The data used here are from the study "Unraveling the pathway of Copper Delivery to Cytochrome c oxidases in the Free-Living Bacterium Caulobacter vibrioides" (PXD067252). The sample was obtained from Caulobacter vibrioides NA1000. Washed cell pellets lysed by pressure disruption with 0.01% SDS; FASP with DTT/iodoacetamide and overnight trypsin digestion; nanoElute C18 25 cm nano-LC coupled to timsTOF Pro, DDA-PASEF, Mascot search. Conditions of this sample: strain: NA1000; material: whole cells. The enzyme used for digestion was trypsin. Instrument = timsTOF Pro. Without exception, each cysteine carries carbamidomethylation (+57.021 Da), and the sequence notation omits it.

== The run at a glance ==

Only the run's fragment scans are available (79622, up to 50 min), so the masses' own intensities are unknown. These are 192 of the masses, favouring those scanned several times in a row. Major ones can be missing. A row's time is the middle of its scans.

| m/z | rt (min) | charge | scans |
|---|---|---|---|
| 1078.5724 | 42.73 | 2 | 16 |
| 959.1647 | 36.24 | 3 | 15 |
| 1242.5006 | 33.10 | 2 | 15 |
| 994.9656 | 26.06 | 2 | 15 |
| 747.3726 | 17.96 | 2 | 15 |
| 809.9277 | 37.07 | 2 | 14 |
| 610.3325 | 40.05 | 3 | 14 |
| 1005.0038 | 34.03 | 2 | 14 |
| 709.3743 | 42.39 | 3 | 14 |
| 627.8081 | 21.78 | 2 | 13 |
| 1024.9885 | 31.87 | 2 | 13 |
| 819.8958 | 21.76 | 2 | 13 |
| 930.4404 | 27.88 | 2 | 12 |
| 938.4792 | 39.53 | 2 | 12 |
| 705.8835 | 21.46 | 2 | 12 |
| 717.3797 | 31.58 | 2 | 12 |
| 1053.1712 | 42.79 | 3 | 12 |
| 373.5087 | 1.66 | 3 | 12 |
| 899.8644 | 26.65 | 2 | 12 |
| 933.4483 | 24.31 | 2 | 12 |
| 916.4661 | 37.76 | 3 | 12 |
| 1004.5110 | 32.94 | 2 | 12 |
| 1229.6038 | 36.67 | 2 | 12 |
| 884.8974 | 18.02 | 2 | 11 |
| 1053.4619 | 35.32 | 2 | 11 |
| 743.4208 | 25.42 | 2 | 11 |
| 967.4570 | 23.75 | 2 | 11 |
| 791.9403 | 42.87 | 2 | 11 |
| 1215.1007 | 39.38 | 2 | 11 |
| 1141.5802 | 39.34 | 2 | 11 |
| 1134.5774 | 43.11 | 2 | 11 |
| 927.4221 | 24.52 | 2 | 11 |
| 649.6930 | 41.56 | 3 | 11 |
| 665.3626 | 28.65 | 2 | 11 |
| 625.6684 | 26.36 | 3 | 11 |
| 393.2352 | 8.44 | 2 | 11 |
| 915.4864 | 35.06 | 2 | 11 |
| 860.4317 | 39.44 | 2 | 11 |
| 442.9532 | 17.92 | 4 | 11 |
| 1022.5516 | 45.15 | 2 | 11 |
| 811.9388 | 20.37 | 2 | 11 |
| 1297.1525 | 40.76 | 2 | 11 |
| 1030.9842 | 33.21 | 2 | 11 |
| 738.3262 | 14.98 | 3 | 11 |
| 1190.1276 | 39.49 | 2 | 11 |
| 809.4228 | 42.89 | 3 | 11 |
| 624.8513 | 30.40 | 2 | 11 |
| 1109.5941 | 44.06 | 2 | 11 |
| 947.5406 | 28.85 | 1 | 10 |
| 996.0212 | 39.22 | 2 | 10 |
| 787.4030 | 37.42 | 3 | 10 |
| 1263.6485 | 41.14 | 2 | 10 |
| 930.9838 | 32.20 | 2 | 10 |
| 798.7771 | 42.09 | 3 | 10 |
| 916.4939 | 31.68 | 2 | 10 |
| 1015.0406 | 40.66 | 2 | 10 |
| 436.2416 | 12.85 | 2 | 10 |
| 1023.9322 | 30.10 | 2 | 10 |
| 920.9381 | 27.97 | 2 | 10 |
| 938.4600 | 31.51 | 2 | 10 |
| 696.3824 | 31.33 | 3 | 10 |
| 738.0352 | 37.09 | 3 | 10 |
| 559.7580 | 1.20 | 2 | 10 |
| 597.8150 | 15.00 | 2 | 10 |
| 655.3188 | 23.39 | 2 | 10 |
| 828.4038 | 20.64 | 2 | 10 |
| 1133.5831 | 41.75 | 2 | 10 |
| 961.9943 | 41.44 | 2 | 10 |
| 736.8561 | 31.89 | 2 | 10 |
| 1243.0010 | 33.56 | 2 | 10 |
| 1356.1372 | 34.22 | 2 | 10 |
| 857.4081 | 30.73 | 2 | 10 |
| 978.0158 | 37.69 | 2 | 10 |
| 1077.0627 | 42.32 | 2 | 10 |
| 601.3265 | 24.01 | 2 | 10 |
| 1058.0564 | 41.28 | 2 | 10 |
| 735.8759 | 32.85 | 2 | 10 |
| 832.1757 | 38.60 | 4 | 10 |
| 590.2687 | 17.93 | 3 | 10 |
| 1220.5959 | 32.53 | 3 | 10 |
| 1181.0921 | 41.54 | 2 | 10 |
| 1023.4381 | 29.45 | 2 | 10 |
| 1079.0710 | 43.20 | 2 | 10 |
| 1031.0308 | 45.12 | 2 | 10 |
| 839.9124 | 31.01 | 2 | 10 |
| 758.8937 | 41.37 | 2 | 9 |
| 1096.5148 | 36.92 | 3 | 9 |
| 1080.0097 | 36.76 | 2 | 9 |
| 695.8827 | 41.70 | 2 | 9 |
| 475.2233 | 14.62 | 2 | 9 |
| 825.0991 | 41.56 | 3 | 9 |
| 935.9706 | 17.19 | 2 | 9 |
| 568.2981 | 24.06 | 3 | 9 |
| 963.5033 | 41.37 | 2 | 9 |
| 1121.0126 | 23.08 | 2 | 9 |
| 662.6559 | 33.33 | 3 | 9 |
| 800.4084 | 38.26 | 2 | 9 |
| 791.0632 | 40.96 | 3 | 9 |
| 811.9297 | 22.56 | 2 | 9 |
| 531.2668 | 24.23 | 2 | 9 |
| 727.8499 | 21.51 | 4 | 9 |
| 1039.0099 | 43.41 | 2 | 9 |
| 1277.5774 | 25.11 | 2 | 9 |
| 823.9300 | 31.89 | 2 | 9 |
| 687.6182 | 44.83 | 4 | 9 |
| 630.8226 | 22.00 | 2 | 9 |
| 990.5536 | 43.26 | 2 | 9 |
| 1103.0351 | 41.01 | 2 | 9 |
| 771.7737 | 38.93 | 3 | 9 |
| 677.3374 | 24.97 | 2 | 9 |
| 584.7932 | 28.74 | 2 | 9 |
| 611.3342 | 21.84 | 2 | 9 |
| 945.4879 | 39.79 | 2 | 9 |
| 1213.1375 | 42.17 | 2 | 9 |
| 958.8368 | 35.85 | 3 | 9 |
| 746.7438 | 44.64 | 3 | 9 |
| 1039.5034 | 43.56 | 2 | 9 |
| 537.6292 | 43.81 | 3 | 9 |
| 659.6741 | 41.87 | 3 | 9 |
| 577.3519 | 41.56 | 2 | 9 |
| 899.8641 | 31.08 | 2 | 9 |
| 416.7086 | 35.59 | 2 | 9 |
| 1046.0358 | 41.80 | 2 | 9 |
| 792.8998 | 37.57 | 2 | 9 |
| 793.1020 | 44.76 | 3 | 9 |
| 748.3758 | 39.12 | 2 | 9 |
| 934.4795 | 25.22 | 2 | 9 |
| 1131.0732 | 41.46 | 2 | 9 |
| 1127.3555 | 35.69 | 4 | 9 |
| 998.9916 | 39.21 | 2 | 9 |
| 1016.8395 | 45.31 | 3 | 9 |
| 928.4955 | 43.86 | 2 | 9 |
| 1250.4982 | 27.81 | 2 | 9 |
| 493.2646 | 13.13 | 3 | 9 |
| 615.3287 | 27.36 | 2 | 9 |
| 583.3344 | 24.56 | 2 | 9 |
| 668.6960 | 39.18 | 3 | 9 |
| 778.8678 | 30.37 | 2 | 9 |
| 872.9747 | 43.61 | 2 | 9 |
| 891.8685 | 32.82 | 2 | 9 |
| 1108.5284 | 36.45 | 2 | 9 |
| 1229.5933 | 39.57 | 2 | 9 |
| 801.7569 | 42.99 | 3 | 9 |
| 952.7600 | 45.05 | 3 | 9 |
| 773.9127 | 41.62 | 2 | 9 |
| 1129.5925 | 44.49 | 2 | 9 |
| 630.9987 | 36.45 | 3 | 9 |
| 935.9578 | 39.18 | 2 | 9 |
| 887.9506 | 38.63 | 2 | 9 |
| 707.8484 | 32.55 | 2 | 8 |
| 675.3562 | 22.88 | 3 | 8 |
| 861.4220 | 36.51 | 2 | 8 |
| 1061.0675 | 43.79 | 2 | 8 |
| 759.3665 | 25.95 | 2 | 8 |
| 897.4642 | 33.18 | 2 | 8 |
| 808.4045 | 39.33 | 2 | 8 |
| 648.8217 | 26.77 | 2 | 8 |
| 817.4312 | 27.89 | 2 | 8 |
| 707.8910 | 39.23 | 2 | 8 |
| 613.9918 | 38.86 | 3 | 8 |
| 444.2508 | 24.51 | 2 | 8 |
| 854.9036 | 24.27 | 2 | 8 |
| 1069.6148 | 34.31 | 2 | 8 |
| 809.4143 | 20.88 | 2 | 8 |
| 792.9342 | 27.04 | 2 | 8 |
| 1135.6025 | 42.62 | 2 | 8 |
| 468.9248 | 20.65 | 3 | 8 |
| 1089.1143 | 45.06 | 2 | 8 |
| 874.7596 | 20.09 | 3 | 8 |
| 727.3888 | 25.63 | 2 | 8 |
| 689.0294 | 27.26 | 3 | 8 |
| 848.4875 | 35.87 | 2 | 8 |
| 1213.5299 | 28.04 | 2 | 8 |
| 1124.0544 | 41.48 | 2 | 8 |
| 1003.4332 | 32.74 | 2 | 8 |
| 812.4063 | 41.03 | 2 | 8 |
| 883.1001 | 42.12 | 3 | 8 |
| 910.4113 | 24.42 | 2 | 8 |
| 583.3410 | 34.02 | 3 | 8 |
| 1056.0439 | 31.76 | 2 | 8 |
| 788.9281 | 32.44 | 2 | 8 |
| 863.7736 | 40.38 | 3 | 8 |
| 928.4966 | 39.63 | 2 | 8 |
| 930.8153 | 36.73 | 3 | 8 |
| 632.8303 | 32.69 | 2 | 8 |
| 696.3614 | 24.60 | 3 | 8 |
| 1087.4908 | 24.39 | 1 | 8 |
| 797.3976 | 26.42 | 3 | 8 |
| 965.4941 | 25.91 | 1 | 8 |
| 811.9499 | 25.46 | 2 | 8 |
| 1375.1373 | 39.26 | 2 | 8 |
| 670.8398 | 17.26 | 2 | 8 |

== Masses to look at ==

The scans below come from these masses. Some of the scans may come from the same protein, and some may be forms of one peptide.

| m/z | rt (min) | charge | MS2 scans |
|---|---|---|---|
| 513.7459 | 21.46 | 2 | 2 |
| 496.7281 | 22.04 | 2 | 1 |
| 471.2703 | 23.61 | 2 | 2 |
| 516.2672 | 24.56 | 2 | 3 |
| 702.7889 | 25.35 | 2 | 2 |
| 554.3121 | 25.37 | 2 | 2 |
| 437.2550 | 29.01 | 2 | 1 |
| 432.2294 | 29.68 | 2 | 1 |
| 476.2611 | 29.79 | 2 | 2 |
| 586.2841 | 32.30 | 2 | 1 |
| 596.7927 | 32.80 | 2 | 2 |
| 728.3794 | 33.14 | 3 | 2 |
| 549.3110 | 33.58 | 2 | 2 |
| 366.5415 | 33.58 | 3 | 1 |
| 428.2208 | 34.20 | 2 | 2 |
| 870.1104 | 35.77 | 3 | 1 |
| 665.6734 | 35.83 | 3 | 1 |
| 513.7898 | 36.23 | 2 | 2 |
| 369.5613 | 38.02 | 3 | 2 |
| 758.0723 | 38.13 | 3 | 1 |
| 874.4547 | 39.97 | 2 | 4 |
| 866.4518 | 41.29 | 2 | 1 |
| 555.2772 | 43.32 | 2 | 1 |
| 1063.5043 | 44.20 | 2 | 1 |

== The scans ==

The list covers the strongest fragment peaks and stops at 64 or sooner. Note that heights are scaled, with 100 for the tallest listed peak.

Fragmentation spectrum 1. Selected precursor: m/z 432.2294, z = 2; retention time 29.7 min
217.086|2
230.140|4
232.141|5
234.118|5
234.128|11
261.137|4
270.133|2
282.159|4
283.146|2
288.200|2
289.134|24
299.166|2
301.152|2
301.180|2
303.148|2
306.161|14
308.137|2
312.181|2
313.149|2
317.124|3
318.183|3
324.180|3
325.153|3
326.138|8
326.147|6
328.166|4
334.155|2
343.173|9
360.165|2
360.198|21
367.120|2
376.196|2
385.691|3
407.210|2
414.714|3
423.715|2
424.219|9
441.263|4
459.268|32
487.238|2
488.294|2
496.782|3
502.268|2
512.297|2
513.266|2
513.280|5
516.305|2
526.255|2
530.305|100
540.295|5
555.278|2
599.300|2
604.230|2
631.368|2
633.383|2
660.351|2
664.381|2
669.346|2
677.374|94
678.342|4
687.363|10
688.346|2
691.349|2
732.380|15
Marked peaks: 232.141 y2, 360.198 y3, 459.268 y4, 230.140 y4++, 530.305 y5, 677.374 y6, 334.155 b2, 343.173 y3-NH3, 513.280 y5-NH3, 660.351 y6-NH3, 306.161 a2, 423.715 p-NH3++, 318.183 int(FAV)
Peptide: WFAVQGR (firm)

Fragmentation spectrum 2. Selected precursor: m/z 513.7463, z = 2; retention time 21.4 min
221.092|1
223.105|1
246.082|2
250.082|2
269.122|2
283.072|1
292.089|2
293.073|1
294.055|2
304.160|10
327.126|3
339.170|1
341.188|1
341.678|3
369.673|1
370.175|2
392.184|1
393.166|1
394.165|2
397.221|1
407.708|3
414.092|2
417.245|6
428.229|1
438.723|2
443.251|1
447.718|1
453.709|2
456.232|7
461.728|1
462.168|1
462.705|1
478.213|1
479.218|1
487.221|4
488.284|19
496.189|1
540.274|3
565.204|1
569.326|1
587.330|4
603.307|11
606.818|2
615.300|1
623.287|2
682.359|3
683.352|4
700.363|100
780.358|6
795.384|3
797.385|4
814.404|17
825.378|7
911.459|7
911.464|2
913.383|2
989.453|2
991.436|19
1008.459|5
Marked peaks: 304.160 y2, 417.245 y3, 488.284 y4, 603.307 y5, 700.363 y6, 814.404 y7, 407.708 y7++, 911.459 y8, 456.232 y8++, 327.126 b3, 682.359 y6-H2O, 341.678 y6-H2O++, 797.385 y7-NH3, 447.718 y8-NH3++
Peptide: DPNPDALER (firm)

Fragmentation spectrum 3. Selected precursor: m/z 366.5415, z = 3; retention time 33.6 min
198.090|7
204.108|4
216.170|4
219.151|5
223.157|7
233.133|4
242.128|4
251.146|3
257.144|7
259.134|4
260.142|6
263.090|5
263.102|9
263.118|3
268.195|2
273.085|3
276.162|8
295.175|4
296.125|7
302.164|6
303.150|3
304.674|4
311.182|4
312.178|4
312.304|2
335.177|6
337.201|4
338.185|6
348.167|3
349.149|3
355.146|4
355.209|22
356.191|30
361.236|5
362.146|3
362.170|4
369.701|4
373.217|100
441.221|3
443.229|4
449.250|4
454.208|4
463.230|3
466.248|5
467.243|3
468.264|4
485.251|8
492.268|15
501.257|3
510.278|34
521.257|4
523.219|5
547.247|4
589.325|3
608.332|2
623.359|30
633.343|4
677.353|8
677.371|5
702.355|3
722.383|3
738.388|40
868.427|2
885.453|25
Marked peaks: 276.162 y2, 373.217 y3, 510.278 y4, 623.359 y5, 738.388 y6, 369.701 y6++, 885.453 y7, 443.229 y7++, 355.209 y3-H2O, 356.191 y3-NH3, 492.268 y4-H2O, 868.427 y7-NH3, 263.102 int(FD), 362.170 int(VFD), 449.250 int(LHPT), 463.230 int(DLHP)
Peptide: LVFDLHPTR (firm)

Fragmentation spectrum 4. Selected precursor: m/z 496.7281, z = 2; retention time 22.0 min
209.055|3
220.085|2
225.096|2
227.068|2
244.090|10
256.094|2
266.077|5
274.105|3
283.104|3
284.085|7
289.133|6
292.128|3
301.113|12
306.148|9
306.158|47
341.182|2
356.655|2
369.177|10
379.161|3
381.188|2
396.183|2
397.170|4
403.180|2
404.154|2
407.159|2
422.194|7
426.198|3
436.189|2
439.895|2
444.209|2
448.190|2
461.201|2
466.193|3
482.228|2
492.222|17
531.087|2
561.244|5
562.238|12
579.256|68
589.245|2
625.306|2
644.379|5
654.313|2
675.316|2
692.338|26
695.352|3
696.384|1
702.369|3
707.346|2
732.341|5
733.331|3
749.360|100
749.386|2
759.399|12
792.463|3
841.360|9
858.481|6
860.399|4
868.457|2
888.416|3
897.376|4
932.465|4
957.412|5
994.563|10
Marked peaks: 306.158 y2, 492.222 y4, 579.256 y5, 692.338 y6, 749.360 y7, 244.090 b2, 301.113 b3, 289.133 y2-NH3, 403.180 y3-H2O, 404.154 y3-NH3, 561.244 y5-H2O, 675.316 y6-NH3, 732.341 y7-NH3, 860.399 y8-NH3, 227.068 b2-NH3, 283.104 b3-H2O, 284.085 b3-NH3, 396.183 b4-H2O, 397.170 b4-NH3, 256.094 int(SAD-H2O), 274.105 int(SAD)
Peptide: DQGLSADMR (firm)

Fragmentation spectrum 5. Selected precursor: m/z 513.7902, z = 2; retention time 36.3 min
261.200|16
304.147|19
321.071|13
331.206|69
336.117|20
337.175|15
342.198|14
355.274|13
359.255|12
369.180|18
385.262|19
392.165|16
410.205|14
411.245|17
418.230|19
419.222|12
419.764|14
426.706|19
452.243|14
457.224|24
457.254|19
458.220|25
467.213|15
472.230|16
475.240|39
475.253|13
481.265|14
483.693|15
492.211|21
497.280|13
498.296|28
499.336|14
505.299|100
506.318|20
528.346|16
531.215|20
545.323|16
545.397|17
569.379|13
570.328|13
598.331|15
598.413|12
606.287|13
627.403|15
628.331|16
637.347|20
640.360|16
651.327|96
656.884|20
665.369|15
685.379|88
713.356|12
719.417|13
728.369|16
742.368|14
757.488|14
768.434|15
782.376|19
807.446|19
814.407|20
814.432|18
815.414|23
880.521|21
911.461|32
Marked peaks: 475.240 y4, 685.379 y6, 814.432 y7, 457.254 y8++, 342.198 b3, 458.220 y4-NH3
Peptide: LVEPLGGWR (good)

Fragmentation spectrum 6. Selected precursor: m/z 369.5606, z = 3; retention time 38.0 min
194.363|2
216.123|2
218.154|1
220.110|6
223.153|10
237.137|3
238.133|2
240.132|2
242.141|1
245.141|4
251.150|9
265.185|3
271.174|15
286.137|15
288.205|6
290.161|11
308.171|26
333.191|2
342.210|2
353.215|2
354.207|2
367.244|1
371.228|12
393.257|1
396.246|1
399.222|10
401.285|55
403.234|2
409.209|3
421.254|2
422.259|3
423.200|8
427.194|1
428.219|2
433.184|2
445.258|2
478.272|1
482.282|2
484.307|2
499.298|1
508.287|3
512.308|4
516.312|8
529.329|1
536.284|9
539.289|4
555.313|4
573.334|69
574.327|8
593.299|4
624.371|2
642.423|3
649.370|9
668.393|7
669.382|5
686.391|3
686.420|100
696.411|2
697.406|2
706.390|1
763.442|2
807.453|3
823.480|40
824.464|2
Marked peaks: 288.205 y2, 401.285 y3, 516.312 y4, 573.334 y5, 686.420 y6, 823.480 y7, 421.254 b4, 706.390 b7, 271.174 y2-NH3, 669.382 y6-NH3, 403.234 y7-H2O++, 223.153 int(HL-CO), 251.150 int(HL), 308.171 int(AVH), 399.222 int(LGDL), 423.200 int(HLGD)
Peptide: IAVHLGDLLR (firm)

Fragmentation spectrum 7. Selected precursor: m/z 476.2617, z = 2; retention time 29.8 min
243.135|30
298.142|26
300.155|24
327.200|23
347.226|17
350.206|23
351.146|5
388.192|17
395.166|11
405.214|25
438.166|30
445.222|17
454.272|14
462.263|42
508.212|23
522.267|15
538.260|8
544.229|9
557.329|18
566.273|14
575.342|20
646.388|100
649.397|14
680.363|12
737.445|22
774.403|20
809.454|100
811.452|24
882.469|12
Marked peaks: 462.263 y4, 575.342 y5, 646.388 y6, 809.454 y7, 557.329 y5-H2O
Peptide: AAYALDSLK (firm)

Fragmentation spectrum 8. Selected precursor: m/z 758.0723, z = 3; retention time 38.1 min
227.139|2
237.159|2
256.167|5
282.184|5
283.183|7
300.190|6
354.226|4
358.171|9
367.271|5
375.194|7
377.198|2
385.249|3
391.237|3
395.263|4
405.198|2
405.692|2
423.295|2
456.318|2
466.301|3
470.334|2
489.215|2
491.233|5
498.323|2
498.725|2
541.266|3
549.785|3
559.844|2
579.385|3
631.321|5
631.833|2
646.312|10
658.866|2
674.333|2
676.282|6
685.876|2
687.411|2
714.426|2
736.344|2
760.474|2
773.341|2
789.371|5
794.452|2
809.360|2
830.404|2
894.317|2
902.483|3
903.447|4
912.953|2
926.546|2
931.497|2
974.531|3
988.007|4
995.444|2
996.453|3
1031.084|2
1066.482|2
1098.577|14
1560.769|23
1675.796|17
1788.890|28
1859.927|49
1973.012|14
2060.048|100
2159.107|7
Marked peaks: 375.194 y3, 646.312 y6, 405.198 y7++, 995.444 y9, 1066.482 y10, 674.333 y13++, 1560.769 y15, 1675.796 y16, 1788.890 y17, 1859.927 y18, 1973.012 y19, 2060.048 y20, 2159.107 y21, 300.190 b3, 358.171 y3-NH3, 489.215 y9-H2O++, 282.184 b3-H2O, 395.263 b4-H2O, 466.301 b5-H2O, 579.385 b6-H2O, 256.167 int(LAA)
Peptide: LVSIAIDGRPLAAGEYGVDAER (firm)

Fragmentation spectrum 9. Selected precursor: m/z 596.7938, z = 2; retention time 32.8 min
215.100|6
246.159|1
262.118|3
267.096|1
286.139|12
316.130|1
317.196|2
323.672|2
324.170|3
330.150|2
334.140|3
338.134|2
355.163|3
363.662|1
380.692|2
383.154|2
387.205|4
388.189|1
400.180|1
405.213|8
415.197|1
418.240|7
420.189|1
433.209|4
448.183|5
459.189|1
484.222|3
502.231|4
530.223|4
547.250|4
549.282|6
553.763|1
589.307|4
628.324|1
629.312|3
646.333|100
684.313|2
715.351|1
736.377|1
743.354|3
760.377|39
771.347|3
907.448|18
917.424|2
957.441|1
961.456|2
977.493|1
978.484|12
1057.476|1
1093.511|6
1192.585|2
Marked peaks: 246.159 y2, 317.196 y3, 418.240 y4, 549.282 y5, 646.333 y6, 323.672 y6++, 760.377 y7, 380.692 y7++, 907.448 y8, 978.484 y9, 1093.511 y10, 215.100 b2, 286.139 b3, 433.209 b4, 547.250 b5, 628.324 y6-H2O, 629.312 y6-NH3, 743.354 y7-NH3, 961.456 y9-NH3, 415.197 b4-H2O, 530.223 b5-NH3, 405.213 a4, 1192.585 p, 262.118 int(FN), 330.150 int(PMT), 334.140 int(DAF), 448.183 int(DAFN)
Peptide: VDAFNPMTAAR (firm)

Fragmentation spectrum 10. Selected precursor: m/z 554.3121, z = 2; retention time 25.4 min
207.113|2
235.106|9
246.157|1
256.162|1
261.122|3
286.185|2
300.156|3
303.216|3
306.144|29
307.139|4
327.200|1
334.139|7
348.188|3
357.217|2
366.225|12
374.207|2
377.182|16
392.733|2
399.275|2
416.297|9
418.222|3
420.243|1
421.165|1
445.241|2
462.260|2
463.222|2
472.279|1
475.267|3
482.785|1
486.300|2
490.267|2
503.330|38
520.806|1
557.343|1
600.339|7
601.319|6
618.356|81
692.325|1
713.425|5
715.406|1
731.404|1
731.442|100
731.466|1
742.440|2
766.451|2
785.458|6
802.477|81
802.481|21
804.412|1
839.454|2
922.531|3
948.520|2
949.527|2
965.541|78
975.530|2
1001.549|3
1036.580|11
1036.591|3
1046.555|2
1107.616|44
Relative to scan 7, this peptide measures about 156.10 Da heavier. Shifted by that mass: scan 7's y4 to 618.356 (y5 here), y5 to 731.442 (y6 here), y6 to 802.477 (y7 here), y7 to 965.541 (y8 here).
Marked peaks: 303.216 y2, 416.297 y3, 503.330 y4, 618.356 y5, 731.442 y6, 366.225 y6++, 802.477 y7, 965.541 y8, 1036.580 y9, 306.144 b3, 377.182 b4, 490.267 b5, 692.325 b7, 286.185 y2-NH3, 399.275 y3-NH3, 486.300 y4-NH3, 713.425 y6-H2O, 357.217 y6-H2O++, 785.458 y7-NH3, 948.520 y8-NH3, 1107.616 p, 207.113 int(AY-CO), 235.106 int(AY), 300.156 int(ALD), 463.222 int(YALD)
Peptide: AAYALDSLKR (firm)

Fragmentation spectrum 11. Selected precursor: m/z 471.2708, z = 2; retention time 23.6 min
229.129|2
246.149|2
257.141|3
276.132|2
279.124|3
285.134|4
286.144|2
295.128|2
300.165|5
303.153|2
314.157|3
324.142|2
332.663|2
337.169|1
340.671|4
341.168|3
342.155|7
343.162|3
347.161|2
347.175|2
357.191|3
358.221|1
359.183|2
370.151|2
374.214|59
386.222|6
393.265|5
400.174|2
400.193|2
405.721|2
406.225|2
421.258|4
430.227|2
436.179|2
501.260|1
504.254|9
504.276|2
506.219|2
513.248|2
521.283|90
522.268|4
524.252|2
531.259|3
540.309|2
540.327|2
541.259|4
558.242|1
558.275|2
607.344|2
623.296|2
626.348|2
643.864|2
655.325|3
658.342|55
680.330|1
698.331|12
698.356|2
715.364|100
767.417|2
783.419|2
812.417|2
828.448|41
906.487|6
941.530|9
Marked peaks: 374.214 y4, 521.283 y5, 658.342 y6, 715.364 y7, 828.448 y8, 421.258 b4, 767.417 b8, 229.129 y2-NH3, 300.165 y3-NH3, 357.191 y4-NH3, 504.254 y5-NH3, 698.331 y7-NH3, 941.530 p, 257.141 int(HF-CO), 276.132 int(FGA), 285.134 int(HF), 342.155 int(GHF)
Peptide: LLGHFGAAR (firm)

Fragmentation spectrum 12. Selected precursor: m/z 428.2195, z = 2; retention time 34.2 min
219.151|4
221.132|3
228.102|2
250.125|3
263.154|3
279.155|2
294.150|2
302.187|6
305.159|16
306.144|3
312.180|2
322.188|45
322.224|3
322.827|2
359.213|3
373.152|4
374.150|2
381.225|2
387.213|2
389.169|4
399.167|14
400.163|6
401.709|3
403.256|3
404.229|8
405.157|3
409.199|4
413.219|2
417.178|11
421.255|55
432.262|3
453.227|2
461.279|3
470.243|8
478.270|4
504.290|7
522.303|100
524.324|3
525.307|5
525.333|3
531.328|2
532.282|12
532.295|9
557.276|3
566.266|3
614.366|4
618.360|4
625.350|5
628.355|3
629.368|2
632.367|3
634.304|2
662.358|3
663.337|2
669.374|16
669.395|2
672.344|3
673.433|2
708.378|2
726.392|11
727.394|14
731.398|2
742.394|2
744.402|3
Marked peaks: 322.188 y2, 421.255 y3, 522.303 y4, 669.374 y5, 726.392 y6, 305.159 y2-NH3, 404.229 y3-NH3, 504.290 y4-H2O, 708.378 y6-H2O, 417.178 b4-H2O, 306.144 a3
Peptide: EGFTVFR (firm)

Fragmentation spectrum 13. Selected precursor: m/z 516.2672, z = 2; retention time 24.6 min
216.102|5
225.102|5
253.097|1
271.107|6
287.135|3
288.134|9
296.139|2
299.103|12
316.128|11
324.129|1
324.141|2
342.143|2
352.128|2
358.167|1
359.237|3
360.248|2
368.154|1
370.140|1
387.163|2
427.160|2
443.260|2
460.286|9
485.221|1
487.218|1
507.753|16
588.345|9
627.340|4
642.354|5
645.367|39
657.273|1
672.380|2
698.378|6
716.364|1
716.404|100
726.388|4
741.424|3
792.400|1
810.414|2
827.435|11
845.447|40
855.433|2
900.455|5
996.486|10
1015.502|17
Marked peaks: 359.237 y3, 460.286 y4, 588.345 y5, 645.367 y6, 716.404 y7, 845.447 y8, 316.128 b2, 387.163 b3, 443.260 y4-NH3, 827.435 y8-H2O, 288.134 a2, 507.753 p-NH3++, 287.135 int(GQT)
Peptide: WEAGQTLAR (firm)

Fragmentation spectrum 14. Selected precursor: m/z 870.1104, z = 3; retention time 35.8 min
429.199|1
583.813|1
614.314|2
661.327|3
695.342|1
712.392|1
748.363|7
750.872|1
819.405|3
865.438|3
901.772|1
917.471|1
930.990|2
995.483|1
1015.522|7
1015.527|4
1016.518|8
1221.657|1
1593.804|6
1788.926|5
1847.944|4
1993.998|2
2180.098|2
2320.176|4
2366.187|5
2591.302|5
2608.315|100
Marked peaks: 661.327 y7, 748.363 y8, 819.405 y9, 1015.522 y11, 750.872 y16++, 1847.944 y19, 2180.098 y22, 2366.187 y24, 429.199 b4, 614.314 b6, 995.483 b9, 1221.657 b11, 1593.804 b15, 930.990 b18++, 2320.176 b23, 2608.315 p, 1016.518 y11 iso1
Peptide: IEADGKFPHLLSNGNPVASGSLDGGR (good)

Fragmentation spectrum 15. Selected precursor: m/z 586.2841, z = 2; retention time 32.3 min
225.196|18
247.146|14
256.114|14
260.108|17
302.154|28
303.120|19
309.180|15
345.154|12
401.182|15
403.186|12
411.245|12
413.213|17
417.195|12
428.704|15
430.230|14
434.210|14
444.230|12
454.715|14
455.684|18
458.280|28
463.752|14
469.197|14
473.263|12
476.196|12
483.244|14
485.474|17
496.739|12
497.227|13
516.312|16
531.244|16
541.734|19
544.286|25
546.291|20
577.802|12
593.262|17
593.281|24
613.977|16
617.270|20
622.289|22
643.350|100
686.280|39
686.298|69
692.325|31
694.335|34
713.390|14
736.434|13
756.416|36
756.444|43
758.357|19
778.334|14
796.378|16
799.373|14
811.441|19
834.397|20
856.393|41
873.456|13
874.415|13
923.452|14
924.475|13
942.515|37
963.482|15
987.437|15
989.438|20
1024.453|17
Marked peaks: 686.298 y6, 799.373 y7, 856.393 y8, 428.704 y8++, 987.437 y9, 796.378 b7
Peptide: ALMGLYM[+15.9949]SGGR (good)

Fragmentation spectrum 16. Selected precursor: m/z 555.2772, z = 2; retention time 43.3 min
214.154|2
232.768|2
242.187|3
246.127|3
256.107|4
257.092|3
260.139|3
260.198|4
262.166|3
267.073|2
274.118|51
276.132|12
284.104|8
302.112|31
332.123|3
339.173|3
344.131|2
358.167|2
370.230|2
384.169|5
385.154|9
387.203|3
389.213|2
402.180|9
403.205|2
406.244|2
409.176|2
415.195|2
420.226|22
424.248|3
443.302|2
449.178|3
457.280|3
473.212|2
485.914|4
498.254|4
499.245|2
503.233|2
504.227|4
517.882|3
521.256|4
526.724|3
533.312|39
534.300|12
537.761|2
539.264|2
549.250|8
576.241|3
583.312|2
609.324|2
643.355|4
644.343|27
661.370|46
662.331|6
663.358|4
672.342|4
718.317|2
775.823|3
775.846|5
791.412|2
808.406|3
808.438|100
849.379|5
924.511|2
Marked peaks: 260.198 y2, 420.226 y3, 533.312 y4, 661.370 y5, 808.438 y6, 302.112 b2, 449.178 b3, 242.187 y2-H2O, 403.205 y3-NH3, 644.343 y5-NH3, 791.412 y6-NH3, 284.104 b2-H2O, 274.118 a2, 276.132 int(FQ), 387.203 int(LCL), 402.180 int(QLC), 549.250 int(FQLC)
Peptide: DWFQLCLK (firm)

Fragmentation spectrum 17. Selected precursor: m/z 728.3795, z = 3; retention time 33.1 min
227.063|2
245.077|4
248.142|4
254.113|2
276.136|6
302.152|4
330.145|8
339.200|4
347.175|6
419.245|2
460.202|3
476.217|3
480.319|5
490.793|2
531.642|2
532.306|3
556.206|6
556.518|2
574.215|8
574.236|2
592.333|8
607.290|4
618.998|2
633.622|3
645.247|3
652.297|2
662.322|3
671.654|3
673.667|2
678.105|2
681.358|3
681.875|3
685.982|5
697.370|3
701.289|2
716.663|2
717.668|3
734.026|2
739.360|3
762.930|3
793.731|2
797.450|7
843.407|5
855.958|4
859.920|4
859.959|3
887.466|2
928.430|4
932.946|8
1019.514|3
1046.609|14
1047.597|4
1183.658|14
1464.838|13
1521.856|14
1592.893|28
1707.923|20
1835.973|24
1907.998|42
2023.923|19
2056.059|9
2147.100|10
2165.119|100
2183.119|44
Marked peaks: 1046.609 y9, 1183.658 y10, 592.333 y10++, 1464.838 y13, 1521.856 y14, 1592.893 y15, 1707.923 y16, 1907.998 y18, 276.136 b2, 347.175 b3, 476.217 b4, 1019.514 y19-NH3++, 330.145 b3-NH3, 574.215 b5-NH3, 645.247 b6-NH3, 701.289 b7-H2O, 248.142 a2, 2183.119 p, 419.245 int(PLAH)
Peptide: QFAEDAGPLAHPVRPSSYLK (good)

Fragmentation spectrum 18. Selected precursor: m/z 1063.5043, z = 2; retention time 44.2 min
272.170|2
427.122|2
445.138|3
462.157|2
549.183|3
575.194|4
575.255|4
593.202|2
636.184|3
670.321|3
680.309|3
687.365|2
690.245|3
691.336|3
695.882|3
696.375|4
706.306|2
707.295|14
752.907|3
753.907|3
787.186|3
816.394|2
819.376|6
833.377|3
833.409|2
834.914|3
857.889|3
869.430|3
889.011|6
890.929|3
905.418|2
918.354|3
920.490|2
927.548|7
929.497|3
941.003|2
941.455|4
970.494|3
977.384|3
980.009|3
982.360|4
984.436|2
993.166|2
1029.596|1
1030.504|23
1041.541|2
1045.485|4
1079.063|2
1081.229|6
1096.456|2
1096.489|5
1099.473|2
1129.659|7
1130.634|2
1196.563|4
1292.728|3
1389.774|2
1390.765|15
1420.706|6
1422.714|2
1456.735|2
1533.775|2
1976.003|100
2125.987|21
Marked peaks: 272.170 y2, 687.365 y7, 1030.504 y10, 1420.706 y14, 1533.775 y15, 462.157 b4, 593.202 b5, 1096.489 b10, 670.321 y7-NH3, 445.138 b4-NH3, 575.194 b5-H2O, 2125.987 p
Peptide: NMTDMIGGLYPM[+15.9949]VAMGGVPR (fair); or NMTDMIGGLYPMVAM[+15.9949]GGVPR (speculative)

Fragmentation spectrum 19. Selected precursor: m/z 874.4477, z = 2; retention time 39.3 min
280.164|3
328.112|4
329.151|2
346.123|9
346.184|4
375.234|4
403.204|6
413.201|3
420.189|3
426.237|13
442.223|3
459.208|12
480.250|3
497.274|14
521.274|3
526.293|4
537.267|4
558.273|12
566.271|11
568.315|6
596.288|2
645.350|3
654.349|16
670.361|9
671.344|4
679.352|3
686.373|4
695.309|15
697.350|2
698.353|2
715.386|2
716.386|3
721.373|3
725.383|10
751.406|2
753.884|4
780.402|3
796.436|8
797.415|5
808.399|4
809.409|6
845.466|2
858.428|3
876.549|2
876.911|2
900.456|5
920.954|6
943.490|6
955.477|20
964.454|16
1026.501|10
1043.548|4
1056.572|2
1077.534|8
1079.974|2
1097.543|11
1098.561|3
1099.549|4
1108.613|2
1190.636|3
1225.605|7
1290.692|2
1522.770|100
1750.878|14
Marked peaks: 375.234 y3, 721.373 y6, 964.454 y8, 1077.534 y9, 1190.636 y10, 645.350 y11++, 346.123 b3, 459.208 b4, 558.273 b5, 1098.561 b10, 900.456 y8-CH4SO, 328.112 b3-H2O
Peptide: DTEIVLLDQAQM[+15.9949]TVR (firm)

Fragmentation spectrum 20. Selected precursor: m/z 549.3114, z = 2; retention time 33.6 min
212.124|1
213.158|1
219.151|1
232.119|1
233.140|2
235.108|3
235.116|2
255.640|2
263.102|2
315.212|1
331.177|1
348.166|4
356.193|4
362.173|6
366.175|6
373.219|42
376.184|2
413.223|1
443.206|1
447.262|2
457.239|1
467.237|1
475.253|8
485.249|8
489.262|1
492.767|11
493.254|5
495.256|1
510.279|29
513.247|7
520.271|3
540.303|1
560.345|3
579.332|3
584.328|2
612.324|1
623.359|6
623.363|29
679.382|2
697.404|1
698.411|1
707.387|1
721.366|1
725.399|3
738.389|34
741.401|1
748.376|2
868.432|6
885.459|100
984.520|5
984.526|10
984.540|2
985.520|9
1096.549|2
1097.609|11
Same neutral mass as scan 3, in a different charge state and at about the same time. The peaks in common include scan 3's y3, y4, y5, y6 and y7.
Marked peaks: 373.219 y3, 510.279 y4, 255.640 y4++, 623.363 y5, 738.389 y6, 885.459 y7, 984.526 y8, 492.767 y8++, 213.158 b2, 475.253 b4, 725.399 b6, 356.193 y3-NH3, 493.254 y4-NH3, 721.366 y6-NH3, 868.432 y7-NH3, 457.239 b4-H2O, 707.387 b6-H2O, 447.262 a4, 697.404 a6, 540.303 p-H2O++, 1097.609 p, 235.108 int(FD-CO), 263.102 int(FD), 362.173 int(VFD), 366.175 int(DLH), 376.184 int(FDL), 513.247 int(FDLH)
Peptide: LVFDLHPTR (firm)

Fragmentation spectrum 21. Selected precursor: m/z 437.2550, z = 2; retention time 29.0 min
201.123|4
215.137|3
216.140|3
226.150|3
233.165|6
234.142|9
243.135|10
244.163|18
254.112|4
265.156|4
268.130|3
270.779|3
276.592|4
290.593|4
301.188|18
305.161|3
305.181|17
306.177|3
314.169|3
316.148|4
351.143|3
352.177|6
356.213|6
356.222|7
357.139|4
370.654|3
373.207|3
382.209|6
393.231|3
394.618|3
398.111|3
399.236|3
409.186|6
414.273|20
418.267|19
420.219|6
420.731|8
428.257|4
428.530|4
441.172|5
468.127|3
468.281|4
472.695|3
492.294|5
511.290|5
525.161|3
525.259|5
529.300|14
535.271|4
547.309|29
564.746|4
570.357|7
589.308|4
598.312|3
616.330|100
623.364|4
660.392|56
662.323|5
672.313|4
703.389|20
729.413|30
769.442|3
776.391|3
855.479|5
Marked peaks: 234.142 y2, 305.181 y3, 418.267 y4, 547.309 y5, 660.392 y6, 201.123 y4-NH3++, 529.300 y5-H2O, 265.156 y5-H2O++, 314.169 int(ELA)
Peptide: NVLELASK (firm)

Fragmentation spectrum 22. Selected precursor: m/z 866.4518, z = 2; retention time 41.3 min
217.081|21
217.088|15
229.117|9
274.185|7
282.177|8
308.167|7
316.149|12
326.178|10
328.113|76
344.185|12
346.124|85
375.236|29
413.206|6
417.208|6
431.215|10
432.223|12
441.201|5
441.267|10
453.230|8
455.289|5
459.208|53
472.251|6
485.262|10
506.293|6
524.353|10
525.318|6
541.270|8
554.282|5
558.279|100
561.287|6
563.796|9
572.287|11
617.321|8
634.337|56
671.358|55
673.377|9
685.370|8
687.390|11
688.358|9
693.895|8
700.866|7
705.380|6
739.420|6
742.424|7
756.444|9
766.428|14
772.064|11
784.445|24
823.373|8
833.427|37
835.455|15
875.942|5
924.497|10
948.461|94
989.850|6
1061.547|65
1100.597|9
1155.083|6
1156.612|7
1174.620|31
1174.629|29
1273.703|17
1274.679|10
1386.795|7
Compared with scan 19, the neutral mass is about 15.99 Da lighter. Shared peaks include that scan's b3, b4, b5 and y3. Shifted by that mass: scan 19's y6 to 705.380, y8 to 948.461, y9 to 1061.547, y10 to 1174.629.
Marked peaks: 274.185 y2, 375.236 y3, 634.337 y5, 705.380 y6, 833.427 y7, 948.461 y8, 1061.547 y9, 1174.629 y10, 1273.703 y11, 1386.795 y12, 693.895 y12++, 217.081 b2, 346.124 b3, 459.208 b4, 558.279 b5, 671.358 b6, 784.445 b7, 1156.612 y10-H2O, 685.370 y12-NH3++, 328.113 b3-H2O, 441.201 b4-H2O, 766.428 b7-H2O, 431.215 a4, 229.117 int(LD), 344.185 int(TEI), 455.289 int(EIVL)
Peptide: DTEIVLLDQAQMTVR (firm)

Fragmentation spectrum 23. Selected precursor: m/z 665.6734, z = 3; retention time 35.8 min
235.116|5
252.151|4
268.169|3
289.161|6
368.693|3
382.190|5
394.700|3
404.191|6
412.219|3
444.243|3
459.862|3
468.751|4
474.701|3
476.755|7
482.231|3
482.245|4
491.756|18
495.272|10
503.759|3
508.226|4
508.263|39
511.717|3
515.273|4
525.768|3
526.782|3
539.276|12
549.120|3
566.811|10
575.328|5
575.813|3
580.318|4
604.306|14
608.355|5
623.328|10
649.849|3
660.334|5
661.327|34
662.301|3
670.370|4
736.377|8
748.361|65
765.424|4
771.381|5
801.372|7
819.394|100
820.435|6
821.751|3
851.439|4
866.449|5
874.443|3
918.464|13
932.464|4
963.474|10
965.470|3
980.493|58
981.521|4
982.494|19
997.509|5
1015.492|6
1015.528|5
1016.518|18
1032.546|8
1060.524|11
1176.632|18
Relative to scan 14, the neutral mass is about 613.31 Da lighter. The peaks in common include scan 14's y7, y8, y9 and y11. Shifted by that mass: that scan's b11 to 608.355 (b5 here), b15 to 980.493 (b9 here).
Marked peaks: 289.161 y3, 404.191 y4, 604.306 y6, 661.327 y7, 748.361 y8, 819.394 y9, 918.464 y10, 1015.528 y11, 508.263 y11++, 382.190 b3, 495.272 b4, 608.355 b5, 866.449 b8, 980.493 b9, 539.276 b10++, 1176.632 b11, 801.372 y9-H2O, 997.509 y11-H2O, 963.474 b9-NH3, 482.231 b9-NH3++, 1060.524 b10-NH3, 412.219 int(PVASG)
Peptide: FPHLLSNGNPVASGSLDGGR (firm)

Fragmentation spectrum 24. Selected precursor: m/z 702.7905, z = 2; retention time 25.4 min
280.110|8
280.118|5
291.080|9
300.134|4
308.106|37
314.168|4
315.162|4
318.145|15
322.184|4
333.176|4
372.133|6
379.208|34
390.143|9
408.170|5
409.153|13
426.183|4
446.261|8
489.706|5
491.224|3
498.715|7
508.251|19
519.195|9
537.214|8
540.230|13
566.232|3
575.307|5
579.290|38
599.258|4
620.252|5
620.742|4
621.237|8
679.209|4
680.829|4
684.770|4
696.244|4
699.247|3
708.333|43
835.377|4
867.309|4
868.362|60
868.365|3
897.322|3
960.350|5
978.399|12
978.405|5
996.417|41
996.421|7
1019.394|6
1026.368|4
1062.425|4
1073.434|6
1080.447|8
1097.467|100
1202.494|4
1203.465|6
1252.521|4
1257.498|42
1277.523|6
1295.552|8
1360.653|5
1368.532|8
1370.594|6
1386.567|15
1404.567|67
Marked peaks: 322.184 y2, 379.208 y3, 508.251 y4, 579.290 y5, 708.333 y6, 868.362 y7, 996.421 y8, 498.715 y8++, 1097.467 y9, 1257.498 y10, 308.106 b2, 409.153 b3, 537.214 b4, 897.322 b7, 1026.368 b8, 491.224 y4-NH3, 978.405 y8-H2O, 489.706 y8-H2O++, 1080.447 y9-NH3, 540.230 y9-H2O++, 620.252 y10-H2O++, 620.742 y10-NH3++, 519.195 b4-H2O, 280.110 a2, 1404.567 p, 372.133 int(CTQ-H2O), 390.143 int(CTQ)
Peptide: FCTQCEAEGFR (firm)

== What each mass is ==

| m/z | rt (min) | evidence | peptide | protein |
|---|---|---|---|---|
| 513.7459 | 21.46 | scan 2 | DPNPDALER | pepN |
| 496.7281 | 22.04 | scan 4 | DQGLSADMR | pepN |
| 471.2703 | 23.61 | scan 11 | LLGHFGAAR | pepN |
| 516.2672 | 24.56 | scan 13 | WEAGQTLAR | pepN |
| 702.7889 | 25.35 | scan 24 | FCTQCEAEGFR | pepN |
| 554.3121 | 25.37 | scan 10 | AAYALDSLKR | pepN |
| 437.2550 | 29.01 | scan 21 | NVLELASK | pepN |
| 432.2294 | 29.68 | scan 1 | WFAVQGR | pepN |
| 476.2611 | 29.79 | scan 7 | AAYALDSLK | pepN |
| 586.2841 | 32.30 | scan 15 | ALMGLYM[+15.9949]SGGR | pepN |
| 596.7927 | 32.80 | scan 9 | VDAFNPMTAAR | pepN |
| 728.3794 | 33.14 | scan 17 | QFAEDAGPLAHPVRPSSYLK | pepN |
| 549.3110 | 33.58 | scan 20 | LVFDLHPTR | pepN |
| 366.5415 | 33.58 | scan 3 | LVFDLHPTR | pepN |
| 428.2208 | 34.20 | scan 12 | EGFTVFR | pepN |
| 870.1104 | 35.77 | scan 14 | IEADGKFPHLLSNGNPVASGSLDGGR | pepN |
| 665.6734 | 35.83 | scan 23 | FPHLLSNGNPVASGSLDGGR | pepN |
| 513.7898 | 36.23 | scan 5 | LVEPLGGWR | pepN |
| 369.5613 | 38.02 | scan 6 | IAVHLGDLLR | pepN |
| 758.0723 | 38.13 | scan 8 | LVSIAIDGRPLAAGEYGVDAER | pepN |
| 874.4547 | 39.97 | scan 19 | DTEIVLLDQAQM[+15.9949]TVR | pepN |
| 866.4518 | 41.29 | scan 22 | DTEIVLLDQAQMTVR | pepN |
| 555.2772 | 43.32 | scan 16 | DWFQLCLK | pepN |
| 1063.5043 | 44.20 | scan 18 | NMTDMIGGLYPM[+15.9949]VAMGGVPR (site uncertain) | pepN |

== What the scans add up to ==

- Scans 1, 2, 3, 4, 5, 6, 7, 8, 9, 10, 11, 12, 13, 14, 15, 16, 17, 18, 19, 20, 21, 22, 23 and 24: 22 peptides of Aminopeptidase N (pepN, P37893). These scans cover residues 26-34, 62-83, 108-129, 148-173, 225-234, 314-337, 354-373, 501-515, 560-568, 640-649, 693-721, 742-757, 808-827 and 853-860 of its 863 residues.